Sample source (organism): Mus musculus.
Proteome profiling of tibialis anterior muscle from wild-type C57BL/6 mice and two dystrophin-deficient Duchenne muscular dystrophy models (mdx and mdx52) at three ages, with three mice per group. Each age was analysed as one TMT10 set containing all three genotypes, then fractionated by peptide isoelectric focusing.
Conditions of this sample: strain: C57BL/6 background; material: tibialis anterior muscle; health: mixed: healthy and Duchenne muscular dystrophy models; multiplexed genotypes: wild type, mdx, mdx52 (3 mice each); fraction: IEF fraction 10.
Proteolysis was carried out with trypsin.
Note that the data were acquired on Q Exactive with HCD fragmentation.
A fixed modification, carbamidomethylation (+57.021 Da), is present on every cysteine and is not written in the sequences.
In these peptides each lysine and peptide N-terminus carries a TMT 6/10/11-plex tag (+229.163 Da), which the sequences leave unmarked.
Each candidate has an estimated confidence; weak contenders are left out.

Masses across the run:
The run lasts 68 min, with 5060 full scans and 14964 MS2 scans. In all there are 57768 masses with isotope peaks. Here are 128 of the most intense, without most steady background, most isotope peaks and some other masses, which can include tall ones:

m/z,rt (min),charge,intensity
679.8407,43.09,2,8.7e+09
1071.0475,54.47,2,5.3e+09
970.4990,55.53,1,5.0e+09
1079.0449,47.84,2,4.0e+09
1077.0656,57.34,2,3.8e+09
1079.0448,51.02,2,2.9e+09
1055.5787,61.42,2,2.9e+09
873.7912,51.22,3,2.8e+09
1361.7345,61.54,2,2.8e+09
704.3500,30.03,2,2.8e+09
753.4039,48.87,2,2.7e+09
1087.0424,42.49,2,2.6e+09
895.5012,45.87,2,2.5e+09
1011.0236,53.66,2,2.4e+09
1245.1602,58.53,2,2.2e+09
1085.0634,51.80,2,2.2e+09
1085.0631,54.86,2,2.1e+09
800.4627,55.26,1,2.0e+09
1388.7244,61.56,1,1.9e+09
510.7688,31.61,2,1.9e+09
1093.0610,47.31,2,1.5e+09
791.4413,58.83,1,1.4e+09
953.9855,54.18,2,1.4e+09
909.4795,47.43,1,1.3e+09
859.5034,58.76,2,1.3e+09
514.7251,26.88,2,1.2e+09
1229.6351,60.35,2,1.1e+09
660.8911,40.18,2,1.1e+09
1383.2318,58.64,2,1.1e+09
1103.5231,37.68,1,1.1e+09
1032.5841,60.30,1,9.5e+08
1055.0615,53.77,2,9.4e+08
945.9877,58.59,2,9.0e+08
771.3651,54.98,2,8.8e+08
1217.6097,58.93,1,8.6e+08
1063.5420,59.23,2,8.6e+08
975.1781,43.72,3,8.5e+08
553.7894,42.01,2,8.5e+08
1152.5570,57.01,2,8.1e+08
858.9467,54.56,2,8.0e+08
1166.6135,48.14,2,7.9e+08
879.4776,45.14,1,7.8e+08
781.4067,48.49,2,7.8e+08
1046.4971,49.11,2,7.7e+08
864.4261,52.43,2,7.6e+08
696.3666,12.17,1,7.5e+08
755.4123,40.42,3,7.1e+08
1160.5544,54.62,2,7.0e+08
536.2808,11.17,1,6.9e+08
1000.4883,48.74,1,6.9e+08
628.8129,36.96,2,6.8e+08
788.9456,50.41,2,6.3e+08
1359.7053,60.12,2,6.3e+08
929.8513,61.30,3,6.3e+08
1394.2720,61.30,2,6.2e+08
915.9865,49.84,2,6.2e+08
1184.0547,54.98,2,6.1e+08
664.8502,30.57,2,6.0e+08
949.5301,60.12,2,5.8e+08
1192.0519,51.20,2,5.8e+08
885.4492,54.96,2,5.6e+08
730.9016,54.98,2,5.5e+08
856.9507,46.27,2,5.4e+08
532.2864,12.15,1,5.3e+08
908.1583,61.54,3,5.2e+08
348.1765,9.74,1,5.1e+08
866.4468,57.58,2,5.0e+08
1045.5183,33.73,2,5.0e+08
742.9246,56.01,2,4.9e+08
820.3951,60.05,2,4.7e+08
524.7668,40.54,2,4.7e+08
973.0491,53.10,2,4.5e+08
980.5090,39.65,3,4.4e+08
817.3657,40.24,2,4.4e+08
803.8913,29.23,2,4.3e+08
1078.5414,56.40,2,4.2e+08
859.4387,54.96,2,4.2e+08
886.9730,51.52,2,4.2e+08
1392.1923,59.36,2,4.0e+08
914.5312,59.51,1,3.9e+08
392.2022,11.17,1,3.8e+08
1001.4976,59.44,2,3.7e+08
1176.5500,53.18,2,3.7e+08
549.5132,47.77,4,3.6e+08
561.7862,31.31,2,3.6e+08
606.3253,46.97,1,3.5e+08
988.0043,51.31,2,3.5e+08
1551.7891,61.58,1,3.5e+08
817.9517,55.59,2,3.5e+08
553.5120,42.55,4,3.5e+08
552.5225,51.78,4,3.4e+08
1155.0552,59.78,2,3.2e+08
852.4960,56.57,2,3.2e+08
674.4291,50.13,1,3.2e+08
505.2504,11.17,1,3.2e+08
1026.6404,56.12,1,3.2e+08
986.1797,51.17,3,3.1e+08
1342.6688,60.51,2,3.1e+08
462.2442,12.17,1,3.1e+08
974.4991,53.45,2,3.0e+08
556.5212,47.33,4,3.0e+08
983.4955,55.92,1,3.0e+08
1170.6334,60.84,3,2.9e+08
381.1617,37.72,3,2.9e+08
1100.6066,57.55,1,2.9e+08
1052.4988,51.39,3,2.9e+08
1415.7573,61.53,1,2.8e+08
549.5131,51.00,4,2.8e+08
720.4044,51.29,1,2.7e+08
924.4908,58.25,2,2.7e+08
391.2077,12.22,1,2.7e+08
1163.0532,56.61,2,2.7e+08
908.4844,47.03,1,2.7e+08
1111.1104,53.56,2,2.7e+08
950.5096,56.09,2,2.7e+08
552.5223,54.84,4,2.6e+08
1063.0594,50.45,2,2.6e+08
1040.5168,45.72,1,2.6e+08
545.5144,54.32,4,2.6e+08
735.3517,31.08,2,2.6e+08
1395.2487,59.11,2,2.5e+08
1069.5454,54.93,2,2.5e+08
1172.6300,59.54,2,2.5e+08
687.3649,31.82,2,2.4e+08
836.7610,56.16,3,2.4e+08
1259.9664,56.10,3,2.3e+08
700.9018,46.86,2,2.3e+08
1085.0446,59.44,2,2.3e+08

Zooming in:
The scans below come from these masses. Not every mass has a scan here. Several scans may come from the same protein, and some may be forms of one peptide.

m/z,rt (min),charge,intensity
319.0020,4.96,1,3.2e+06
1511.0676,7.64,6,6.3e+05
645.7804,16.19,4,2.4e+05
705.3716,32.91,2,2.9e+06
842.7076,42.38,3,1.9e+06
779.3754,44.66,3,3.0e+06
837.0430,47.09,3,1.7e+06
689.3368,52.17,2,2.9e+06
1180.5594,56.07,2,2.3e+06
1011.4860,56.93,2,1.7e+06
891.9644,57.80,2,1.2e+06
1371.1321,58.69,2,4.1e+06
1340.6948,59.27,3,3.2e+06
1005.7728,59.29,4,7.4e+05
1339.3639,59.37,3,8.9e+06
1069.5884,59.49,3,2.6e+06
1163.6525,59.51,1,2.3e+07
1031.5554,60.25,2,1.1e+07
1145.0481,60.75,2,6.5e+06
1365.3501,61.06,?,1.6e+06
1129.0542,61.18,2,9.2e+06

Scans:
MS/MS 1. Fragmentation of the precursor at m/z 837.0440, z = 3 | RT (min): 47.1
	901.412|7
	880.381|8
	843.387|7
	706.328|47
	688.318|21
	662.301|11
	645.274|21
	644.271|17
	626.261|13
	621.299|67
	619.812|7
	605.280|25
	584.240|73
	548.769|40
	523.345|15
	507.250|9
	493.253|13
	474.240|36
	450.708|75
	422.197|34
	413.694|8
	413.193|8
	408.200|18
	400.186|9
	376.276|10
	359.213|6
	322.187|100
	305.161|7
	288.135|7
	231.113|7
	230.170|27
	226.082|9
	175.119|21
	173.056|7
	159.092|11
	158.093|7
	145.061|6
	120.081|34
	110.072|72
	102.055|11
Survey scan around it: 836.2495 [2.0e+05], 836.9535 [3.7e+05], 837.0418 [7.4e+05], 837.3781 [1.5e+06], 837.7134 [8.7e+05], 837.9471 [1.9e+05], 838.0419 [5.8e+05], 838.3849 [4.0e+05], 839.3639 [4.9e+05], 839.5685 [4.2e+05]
Putative peptide: EDMTHGLTWEAEGSDPSDFR - 0.99
Explained peaks: immonium E (102.06); immonium H (110.07); immonium F (120.08); internal-GS (145.06); y1-NH3 (158.09); immonium W (159.09); y1 (175.12); tag ion (230.17); internal-TW (288.14); y2-NH3 (305.16); y2 (322.19); b1 (359.21); b5-H2O^2+ (413.19); b5^2+ (422.20); b6^2+ (450.71); b2 (474.24); b7^2+ (507.25); b8-H2O^2+ (548.77); b3 (605.28); y5 (621.30); b4-H2O (688.32); b4 (706.33); b5 (843.39); y8 (880.38)

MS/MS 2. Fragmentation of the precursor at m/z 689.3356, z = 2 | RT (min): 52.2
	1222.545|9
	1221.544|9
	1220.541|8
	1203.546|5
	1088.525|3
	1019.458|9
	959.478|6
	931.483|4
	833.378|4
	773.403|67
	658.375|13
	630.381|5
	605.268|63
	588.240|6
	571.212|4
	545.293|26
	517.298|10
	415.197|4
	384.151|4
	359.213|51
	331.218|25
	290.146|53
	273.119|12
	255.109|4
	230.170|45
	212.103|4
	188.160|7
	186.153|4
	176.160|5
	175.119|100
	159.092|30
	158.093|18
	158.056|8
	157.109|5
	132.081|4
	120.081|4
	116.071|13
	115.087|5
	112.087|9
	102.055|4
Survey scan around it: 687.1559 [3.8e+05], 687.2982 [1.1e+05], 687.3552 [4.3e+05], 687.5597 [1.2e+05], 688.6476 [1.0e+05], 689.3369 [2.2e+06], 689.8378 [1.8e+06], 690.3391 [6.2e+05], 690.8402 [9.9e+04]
Putative peptide: EWLDWEDR - 0.99
Explained peaks: immonium E (102.06); immonium R-NH3 (112.09); y1-H2O (157.11); y1-NH3 (158.09); immonium W (159.09); y1 (175.12); tag ion (230.17); y2-NH3 (273.12); y2 (290.15); a1 (331.22); b1 (359.21); internal-WLD (415.20); a2 (517.30); b2 (545.29); y4-NH3 (588.24); y4 (605.27); a3 (630.38); b3 (658.38); b4 (773.40); y6 (833.38); a5 (931.48); b5 (959.48); y7 (1019.46); b6 (1088.53); b7 (1203.55)

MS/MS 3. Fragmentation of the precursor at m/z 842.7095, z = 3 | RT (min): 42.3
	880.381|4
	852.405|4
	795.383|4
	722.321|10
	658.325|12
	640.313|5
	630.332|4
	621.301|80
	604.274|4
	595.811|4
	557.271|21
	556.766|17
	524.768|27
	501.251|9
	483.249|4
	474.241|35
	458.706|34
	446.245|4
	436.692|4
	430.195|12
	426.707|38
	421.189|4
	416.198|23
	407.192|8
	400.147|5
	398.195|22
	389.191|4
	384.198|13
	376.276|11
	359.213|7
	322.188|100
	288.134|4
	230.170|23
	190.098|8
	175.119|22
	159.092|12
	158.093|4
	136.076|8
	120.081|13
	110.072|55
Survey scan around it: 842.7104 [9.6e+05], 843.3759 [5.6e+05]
Putative peptide: EDM[Oxidation]THGLTWEAEGSDPSDFR as its M+1 isotope - 0.90
Explained peaks: immonium H (110.07); immonium F (120.08); y1-NH3 (158.09); immonium W (159.09); y1 (175.12); tag ion (230.17); internal-TW (288.13); y2 (322.19); b1 (359.21); b5-H2O^2+ (421.19); b5^2+ (430.20); a2 (446.25); b6^2+ (458.71); b2 (474.24); b8-H2O^2+ (556.77); b8-H2O^2+ isotope (557.27); y5-NH3 (604.27); y5 (621.30); b4-CH4SO (658.33); b4 (722.32); b5-CH4SO (795.38); b6-CH4SO (852.41); y8 (880.38)

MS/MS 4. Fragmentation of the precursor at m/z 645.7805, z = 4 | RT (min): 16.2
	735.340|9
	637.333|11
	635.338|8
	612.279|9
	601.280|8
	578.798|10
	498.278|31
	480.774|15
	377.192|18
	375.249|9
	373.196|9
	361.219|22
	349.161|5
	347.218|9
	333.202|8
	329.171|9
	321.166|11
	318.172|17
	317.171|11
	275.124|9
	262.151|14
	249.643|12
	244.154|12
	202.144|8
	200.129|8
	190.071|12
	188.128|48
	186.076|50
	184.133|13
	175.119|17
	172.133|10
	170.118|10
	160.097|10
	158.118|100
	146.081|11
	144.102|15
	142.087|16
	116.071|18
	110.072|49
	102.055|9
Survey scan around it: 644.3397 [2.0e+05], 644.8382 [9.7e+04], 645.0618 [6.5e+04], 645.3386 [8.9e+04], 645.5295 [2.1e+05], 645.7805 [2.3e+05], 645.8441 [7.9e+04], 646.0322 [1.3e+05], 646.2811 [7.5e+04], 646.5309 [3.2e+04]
Putative peptide: unassigned

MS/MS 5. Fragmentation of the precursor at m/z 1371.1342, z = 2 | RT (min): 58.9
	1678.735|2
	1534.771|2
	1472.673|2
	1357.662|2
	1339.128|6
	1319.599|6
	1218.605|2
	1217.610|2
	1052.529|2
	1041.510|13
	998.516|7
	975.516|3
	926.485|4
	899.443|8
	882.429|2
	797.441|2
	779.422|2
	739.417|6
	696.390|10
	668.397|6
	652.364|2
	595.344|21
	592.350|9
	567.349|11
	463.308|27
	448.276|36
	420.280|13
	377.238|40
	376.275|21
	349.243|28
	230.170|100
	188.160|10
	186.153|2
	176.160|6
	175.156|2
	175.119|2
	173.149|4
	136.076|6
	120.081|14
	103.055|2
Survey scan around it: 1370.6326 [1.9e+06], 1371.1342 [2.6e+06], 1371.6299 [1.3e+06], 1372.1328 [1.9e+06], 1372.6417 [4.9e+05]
Putative peptide: FAFTTEDYDM[Oxidation]FEVCFESK as its M+1 isotope - 0.99
Explained peaks: immonium F (120.08); immonium Y (136.08); tag ion (230.17); a1 (349.24); y1 (376.28); b1 (377.24); a2 (420.28); b2 (448.28); y2 (463.31); a3 (567.35); y3 (592.35); b3 (595.34); a4 (668.40); b4 (696.39); y4 (739.42); b5-H2O (779.42); b5 (797.44); y5-NH3 (882.43); y5 (899.44); b6 (926.49); y6 (998.52); b7 (1041.51); b9 (1319.60); y9-CH4SO (1357.66)

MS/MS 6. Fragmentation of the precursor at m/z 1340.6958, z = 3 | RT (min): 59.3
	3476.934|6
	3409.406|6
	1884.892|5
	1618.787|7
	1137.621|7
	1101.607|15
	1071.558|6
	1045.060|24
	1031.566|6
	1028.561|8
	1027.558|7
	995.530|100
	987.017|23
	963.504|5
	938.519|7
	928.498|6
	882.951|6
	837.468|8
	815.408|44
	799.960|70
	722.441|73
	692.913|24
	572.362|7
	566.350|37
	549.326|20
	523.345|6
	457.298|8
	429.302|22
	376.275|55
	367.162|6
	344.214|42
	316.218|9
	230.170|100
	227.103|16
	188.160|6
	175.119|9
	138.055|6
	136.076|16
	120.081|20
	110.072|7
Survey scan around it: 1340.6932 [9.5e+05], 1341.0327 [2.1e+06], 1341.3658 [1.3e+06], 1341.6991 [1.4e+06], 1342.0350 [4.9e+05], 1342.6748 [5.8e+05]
Putative peptide: NINEDIVKVDFEDVIAEPEGTYSFDGVW[Trp->Kynurenin]K - 0.90
Explained peaks: immonium F (120.08); immonium Y (136.08); internal-EP (227.10); tag ion (230.17); a1 (316.22); b1 (344.21); y1 (376.28); a2 (429.30); b2 (457.30); y2-NH3 (549.33); y2 (566.35); internal-KVD (572.36); b8^2+ (692.91); y4 (722.44); b10^2+ (799.96); b5 (815.41); y5 (837.47); b6 (928.50); b13-NH3^2+ (987.02); b13^2+ (995.53); b7 (1027.56); b7 isotope (1028.56); b14^2+ (1045.06); y7 (1071.56); b15^2+ (1101.61); y12 (1618.79)

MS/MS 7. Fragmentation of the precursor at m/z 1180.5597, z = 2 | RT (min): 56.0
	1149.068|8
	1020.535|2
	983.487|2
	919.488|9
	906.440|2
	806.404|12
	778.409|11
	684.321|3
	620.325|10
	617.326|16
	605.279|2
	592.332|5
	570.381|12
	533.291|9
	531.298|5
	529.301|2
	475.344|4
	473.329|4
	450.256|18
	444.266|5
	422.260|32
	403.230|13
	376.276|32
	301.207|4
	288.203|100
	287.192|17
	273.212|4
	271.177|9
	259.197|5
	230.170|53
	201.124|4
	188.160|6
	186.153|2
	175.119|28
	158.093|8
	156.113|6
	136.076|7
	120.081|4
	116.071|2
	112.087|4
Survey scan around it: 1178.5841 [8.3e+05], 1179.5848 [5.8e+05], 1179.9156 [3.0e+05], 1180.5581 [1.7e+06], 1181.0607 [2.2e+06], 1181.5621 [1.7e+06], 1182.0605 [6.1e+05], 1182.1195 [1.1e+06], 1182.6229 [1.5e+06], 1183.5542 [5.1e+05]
Putative peptide: GYM[Oxidation]SWITQGEVMDVDDLR - 0.90
Explained peaks: immonium R-NH3 (112.09); immonium Y (136.08); y1-NH3 (158.09); y1 (175.12); tag ion (230.17); a1 (259.20); y2-NH3 (271.18); b1 (287.19); y2 (288.20); y3 (403.23); a2 (422.26); b2 (450.26); b3-CH4SO (533.29); y5 (617.33); b4-CH4SO (620.33); b4 (684.32); b5-CH4SO (806.40); b6-CH4SO (919.49); b6 (983.49); b7-CH4SO (1020.54)

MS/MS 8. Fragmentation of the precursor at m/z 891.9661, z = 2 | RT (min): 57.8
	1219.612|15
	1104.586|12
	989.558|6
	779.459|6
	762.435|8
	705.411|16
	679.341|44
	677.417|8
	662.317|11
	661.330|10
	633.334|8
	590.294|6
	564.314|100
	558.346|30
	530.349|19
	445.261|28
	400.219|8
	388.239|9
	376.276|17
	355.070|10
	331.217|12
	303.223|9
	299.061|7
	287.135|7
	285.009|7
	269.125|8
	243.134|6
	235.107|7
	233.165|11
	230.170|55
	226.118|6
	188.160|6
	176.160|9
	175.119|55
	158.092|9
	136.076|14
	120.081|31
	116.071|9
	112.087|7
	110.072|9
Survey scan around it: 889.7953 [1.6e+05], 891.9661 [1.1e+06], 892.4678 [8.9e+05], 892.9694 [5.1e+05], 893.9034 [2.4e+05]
Putative peptide: TGGLFGQVDN[Deamidated]FLER - 0.99
Explained peaks: immonium R-NH3 (112.09); immonium F (120.08); y1-NH3 (158.09); y1 (175.12); tag ion (230.17); internal-LE (243.13); y2-NH3 (287.14); a1 (303.22); b1 (331.22); b2 (388.24); y3-NH3 (400.22); b3 (445.26); a4 (530.35); b4 (558.35); y4 (564.31); y5-H2O (661.33); y5-NH3 (662.32); a5 (677.42); y5 (679.34); b5 (705.41); b6 (762.44); b8 (989.56); b9 (1104.59); b10 (1219.61)

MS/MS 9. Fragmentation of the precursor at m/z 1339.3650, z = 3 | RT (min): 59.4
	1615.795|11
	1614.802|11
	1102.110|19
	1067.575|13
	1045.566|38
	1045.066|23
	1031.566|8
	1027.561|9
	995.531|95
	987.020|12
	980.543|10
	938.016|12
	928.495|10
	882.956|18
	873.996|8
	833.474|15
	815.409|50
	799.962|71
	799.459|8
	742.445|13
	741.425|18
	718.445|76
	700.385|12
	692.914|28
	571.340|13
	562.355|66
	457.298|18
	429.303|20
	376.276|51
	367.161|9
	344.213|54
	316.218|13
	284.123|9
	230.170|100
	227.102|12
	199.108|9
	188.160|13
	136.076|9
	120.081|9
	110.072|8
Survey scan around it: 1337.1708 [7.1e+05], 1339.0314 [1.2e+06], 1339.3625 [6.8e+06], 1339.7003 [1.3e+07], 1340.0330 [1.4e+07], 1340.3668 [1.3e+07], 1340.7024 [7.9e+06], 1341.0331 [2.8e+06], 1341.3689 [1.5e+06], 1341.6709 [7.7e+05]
Compared with scan 6, the neutral mass is about 3.99 Da lighter. The peaks in common include scan 6's b5, b6, b7, b8^2+, b10^2+, b13^2+, b14^2+ and y1. Moved by the same mass: scan 6's y2 to 562.36, y4 to 718.45, y5 to 833.47, y7 to 1067.58, y12 to 1614.80.
Putative peptide: NINEDIVKVDFEDVIAEPEGTYSFDGVWK - 0.99
Explained peaks: immonium F (120.08); immonium Y (136.08); internal-EP-CO (199.11); internal-EP (227.10); tag ion (230.17); internal-PEG (284.12); a1 (316.22); b1 (344.21); y1 (376.28); a2 (429.30); b2 (457.30); y2 (562.36); b3 (571.34); b8^2+ (692.91); b4 (700.39); y4 (718.45); b9^2+ (742.45); b10^2+ (799.96); b5 (815.41); y5 (833.47); b6 (928.50); b12^2+ (938.02); y6 (980.54); b13-NH3^2+ (987.02); b13^2+ (995.53); b7 (1027.56); b14^2+ (1045.07); b14^2+ isotope (1045.57); y7 (1067.58); y12 (1614.80); y12 isotope (1615.80)

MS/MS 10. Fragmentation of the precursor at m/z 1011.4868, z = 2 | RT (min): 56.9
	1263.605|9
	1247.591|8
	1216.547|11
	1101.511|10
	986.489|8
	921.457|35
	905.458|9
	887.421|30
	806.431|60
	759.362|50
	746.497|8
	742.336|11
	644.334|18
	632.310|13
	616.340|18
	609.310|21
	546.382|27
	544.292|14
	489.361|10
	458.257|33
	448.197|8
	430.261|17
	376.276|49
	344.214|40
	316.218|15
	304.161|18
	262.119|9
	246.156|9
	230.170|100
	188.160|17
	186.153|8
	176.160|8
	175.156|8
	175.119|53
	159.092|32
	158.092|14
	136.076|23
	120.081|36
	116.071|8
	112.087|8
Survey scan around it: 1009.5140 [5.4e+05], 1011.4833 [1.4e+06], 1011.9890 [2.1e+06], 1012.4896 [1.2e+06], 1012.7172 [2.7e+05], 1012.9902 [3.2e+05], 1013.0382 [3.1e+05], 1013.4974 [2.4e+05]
Putative peptide: NNWDQVDDFNWLAR - 0.99
Explained peaks: immonium R-NH3 (112.09); immonium F (120.08); y1-NH3 (158.09); immonium W (159.09); y1 (175.12); tag ion (230.17); y2 (246.16); internal-FN (262.12); a1 (316.22); b1 (344.21); a2 (430.26); internal-FNW (448.20); b2 (458.26); a3 (616.34); y10^2+ (632.31); b3 (644.33); b4-NH3 (742.34); b4 (759.36); y6 (806.43); b5 (887.42); y7 (921.46); b6 (986.49); b7 (1101.51); b8 (1216.55); y10 (1263.61)

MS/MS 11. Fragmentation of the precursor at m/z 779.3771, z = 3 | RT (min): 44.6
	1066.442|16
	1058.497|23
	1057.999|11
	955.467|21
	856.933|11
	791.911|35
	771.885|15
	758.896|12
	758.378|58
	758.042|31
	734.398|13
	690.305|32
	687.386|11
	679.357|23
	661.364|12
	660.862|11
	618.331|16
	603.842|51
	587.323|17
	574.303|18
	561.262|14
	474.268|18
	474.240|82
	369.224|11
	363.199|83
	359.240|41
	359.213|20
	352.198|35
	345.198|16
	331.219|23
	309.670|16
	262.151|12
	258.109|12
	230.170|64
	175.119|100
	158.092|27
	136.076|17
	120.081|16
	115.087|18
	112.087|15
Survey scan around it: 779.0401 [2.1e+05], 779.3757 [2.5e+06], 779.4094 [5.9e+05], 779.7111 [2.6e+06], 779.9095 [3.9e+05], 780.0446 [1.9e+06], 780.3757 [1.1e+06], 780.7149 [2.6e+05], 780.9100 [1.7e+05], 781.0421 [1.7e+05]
Putative peptide: EDIFKDNFDEM[Oxidation]DTSR - 0.99
Explained peaks: immonium R-NH3 (112.09); immonium F (120.08); y1-NH3 (158.09); y1 (175.12); tag ion (230.17); y2 (262.15); a1 (331.22); b1 (359.21); y3 (363.20); b2 (474.24); y5-CH4SO (561.26); b3 (587.32); b6^2+ (603.84); b7^2+ (660.86); b7^2+ isotope (661.36); y6-CH4SO (690.31); b4 (734.40); p-CH4SO^3+ (758.04); p-CH4SO^3+ isotope (758.38); b9^2+ (791.91); y9-CH4SO (1066.44)

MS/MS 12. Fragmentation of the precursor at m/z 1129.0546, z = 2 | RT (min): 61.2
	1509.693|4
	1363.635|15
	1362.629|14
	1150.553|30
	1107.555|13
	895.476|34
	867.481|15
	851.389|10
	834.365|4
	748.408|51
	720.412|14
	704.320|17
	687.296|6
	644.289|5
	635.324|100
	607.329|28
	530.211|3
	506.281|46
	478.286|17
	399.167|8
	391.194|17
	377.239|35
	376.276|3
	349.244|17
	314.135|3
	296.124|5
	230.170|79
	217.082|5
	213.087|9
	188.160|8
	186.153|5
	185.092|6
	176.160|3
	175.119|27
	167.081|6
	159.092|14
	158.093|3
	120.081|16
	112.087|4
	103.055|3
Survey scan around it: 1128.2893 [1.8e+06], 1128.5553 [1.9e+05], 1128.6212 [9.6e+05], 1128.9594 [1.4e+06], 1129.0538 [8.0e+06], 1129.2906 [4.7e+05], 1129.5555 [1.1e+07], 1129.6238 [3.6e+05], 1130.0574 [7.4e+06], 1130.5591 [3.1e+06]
Putative peptide: FEELFPDWIFPSESER - 0.99
Explained peaks: immonium R-NH3 (112.09); immonium F (120.08); y1-NH3 (158.09); immonium W (159.09); internal-PS-H2O (167.08); y1 (175.12); internal-PS (185.09); internal-PD (213.09); internal-SE (217.08); tag ion (230.17); internal-PSE-H2O (296.12); internal-PSE (314.14); a1 (349.24); b1 (377.24); y3 (391.19); internal-PDW (399.17); a2 (478.29); b2 (506.28); internal-PSESE (530.21); a3 (607.33); b3 (635.32); y6-NH3 (687.30); y6 (704.32); a4 (720.41); b4 (748.41); y7-NH3 (834.37); y7 (851.39); a5 (867.48); b5 (895.48); b7 (1107.56); y9 (1150.55); y11 (1362.63); y11 isotope (1363.64); y12 (1509.69)

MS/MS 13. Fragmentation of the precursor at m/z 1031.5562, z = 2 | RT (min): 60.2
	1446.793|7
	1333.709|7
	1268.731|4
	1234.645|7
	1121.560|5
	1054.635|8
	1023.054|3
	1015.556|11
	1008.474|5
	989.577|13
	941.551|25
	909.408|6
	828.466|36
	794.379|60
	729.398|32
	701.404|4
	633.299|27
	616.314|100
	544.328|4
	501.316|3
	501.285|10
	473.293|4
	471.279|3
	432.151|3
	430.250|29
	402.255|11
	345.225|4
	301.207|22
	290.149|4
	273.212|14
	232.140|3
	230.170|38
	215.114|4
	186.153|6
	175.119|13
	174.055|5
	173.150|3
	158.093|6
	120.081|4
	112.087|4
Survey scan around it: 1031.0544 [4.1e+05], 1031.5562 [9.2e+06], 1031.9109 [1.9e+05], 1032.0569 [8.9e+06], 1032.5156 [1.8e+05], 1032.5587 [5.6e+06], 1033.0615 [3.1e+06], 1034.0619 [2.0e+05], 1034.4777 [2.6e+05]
Putative peptide: AEADIVLLVDGSW[Dioxidation]SIGR - 0.85 or something unlisted - 0.15
Explained peaks: immonium R-NH3 (112.09); y1-NH3 (158.09); y1 (175.12); y2-NH3 (215.11); tag ion (230.17); y2 (232.14); a1 (273.21); b1 (301.21); y3 (345.23); a2 (402.26); b2 (430.25); a3 (473.29); b3 (501.29); b4 (616.31); y5-NH3 (633.30); a5 (701.40); b5 (729.40); y7 (794.38); b6 (828.47); y8 (909.41); b7 (941.55); y9 (1008.47); b8 (1054.64); y10 (1121.56); y11 (1234.65); b10 (1268.73); y12 (1333.71); y13 (1446.79)

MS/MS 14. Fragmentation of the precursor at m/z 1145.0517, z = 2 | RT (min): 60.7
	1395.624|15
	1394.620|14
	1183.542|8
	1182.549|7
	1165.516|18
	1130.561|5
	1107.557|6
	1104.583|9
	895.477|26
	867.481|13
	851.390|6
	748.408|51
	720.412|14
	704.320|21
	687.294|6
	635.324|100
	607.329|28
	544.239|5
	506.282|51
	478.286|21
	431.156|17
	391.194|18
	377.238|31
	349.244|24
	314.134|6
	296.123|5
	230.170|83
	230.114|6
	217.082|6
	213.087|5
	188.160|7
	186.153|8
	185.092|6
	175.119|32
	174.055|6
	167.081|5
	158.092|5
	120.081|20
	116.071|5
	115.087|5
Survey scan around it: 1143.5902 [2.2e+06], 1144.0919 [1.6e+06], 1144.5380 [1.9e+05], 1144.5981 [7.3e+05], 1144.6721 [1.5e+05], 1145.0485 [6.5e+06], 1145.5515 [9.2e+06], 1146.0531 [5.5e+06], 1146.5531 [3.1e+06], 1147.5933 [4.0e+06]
Relative to scan 12, the neutral mass is about 31.99 Da heavier. Recurring here: that scan's b3, b4, b5, b7, y1, y3, y6 and y7. Shifted by that mass: that scan's y9 to 1182.55, y11 to 1394.62.
Putative peptide: FEELFPDW[Dioxidation]IFPSESER - 0.90
Explained peaks: immonium F (120.08); y1-NH3 (158.09); internal-PS-H2O (167.08); y1 (175.12); internal-PS (185.09); internal-PD (213.09); internal-SE (217.08); tag ion (230.17); internal-PSE-H2O (296.12); internal-PSE (314.13); a1 (349.24); b1 (377.24); y3 (391.19); internal-PDW[Dioxidation] (431.16); a2 (478.29); b2 (506.28); internal-PDW[Dioxidation]I (544.24); a3 (607.33); b3 (635.32); y6-NH3 (687.29); y6 (704.32); a4 (720.41); b4 (748.41); y7 (851.39); a5 (867.48); b5 (895.48); b7 (1107.56); y9-NH3 (1165.52); y9 (1182.55); y11 (1394.62); y11 isotope (1395.62)

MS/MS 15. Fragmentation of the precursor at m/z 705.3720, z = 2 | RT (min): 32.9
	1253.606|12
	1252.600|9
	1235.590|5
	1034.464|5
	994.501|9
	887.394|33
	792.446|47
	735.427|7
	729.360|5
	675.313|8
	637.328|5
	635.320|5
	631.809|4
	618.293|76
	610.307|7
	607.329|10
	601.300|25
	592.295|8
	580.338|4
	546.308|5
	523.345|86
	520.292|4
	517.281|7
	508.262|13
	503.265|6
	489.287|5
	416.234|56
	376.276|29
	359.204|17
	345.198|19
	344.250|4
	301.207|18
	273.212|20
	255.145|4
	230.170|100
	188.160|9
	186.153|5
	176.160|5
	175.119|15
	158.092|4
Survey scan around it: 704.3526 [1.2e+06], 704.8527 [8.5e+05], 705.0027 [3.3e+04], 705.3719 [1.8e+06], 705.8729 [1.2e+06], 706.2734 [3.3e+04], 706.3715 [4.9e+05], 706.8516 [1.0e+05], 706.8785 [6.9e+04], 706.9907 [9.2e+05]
Putative peptide: ADSDGPDFK - 0.99
Explained peaks: tag ion (230.17); a1 (273.21); b1 (301.21); y1 (376.28); b2 (416.23); b3 (503.27); y2 (523.35); b4 (618.29); b5 (675.31); y4 (735.43); y5 (792.45); b7 (887.39); y7 (994.50); b8 (1034.46)

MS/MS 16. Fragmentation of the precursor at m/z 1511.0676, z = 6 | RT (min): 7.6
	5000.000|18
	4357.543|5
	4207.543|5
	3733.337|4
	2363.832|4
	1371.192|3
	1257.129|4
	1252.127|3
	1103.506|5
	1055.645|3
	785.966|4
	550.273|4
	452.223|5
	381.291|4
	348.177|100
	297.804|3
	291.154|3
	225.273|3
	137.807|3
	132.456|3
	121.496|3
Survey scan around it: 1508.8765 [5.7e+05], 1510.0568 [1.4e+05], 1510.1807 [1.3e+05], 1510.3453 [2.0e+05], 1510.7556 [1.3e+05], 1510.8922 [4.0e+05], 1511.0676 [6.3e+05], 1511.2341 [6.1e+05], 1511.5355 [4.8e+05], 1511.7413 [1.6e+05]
Putative peptide: no confident match

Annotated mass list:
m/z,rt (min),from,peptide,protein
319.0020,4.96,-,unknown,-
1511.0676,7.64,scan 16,unknown,-
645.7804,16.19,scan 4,unknown,-
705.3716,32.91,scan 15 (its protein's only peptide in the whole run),ADSDGPDFK,Vps13c (rests on one peptide)
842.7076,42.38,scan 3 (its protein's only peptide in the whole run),EDM[Oxidation]THGLTWEAEGSDPSDFR as its M+1 isotope,CEFIP (rests on one peptide)
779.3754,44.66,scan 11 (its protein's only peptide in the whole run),EDIFKDNFDEM[Oxidation]DTSR,Tubg1 (rests on one peptide)
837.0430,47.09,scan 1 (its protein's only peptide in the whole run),EDMTHGLTWEAEGSDPSDFR,CEFIP (rests on one peptide)
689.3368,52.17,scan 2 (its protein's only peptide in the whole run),EWLDWEDR,Asb16 (rests on one peptide)
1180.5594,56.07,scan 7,GYM[Oxidation]SWITQGEVMDVDDLR,Cacna1s
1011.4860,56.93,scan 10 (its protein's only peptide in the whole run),NNWDQVDDFNWLAR,Tbcc (rests on one peptide)
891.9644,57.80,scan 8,TGGLFGQVDN[Deamidated]FLER,Cacna1s
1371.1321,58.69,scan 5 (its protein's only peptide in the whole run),FAFTTEDYDM[Oxidation]FEVCFESK as its M+1 isotope,Tmed10 (rests on one peptide)
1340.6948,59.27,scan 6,NINEDIVKVDFEDVIAEPEGTYSFDGVW[Trp->Kynurenin]K,Cav3
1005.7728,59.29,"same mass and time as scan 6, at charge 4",NINEDIVKVDFEDVIAEPEGTYSFDGVW[Trp->Kynurenin]K,Cav3
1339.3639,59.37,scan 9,NINEDIVKVDFEDVIAEPEGTYSFDGVWK,Cav3
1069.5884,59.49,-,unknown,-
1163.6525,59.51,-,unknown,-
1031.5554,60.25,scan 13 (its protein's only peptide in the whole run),AEADIVLLVDGSW[Dioxidation]SIGR,Col12a1 (rests on one peptide)
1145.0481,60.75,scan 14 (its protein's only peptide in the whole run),FEELFPDW[Dioxidation]IFPSESER,Mapk9 (rests on one peptide)
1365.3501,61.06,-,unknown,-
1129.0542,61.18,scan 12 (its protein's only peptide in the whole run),FEELFPDWIFPSESER,Mapk9 (rests on one peptide)

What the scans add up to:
- Scans 7 and 8: 2 peptides of Voltage-dependent L-type calcium channel subunit alpha-1S (Cacna1s, Q02789). These scans cover residues 365-382 and 1601-1614 of its 1852 residues.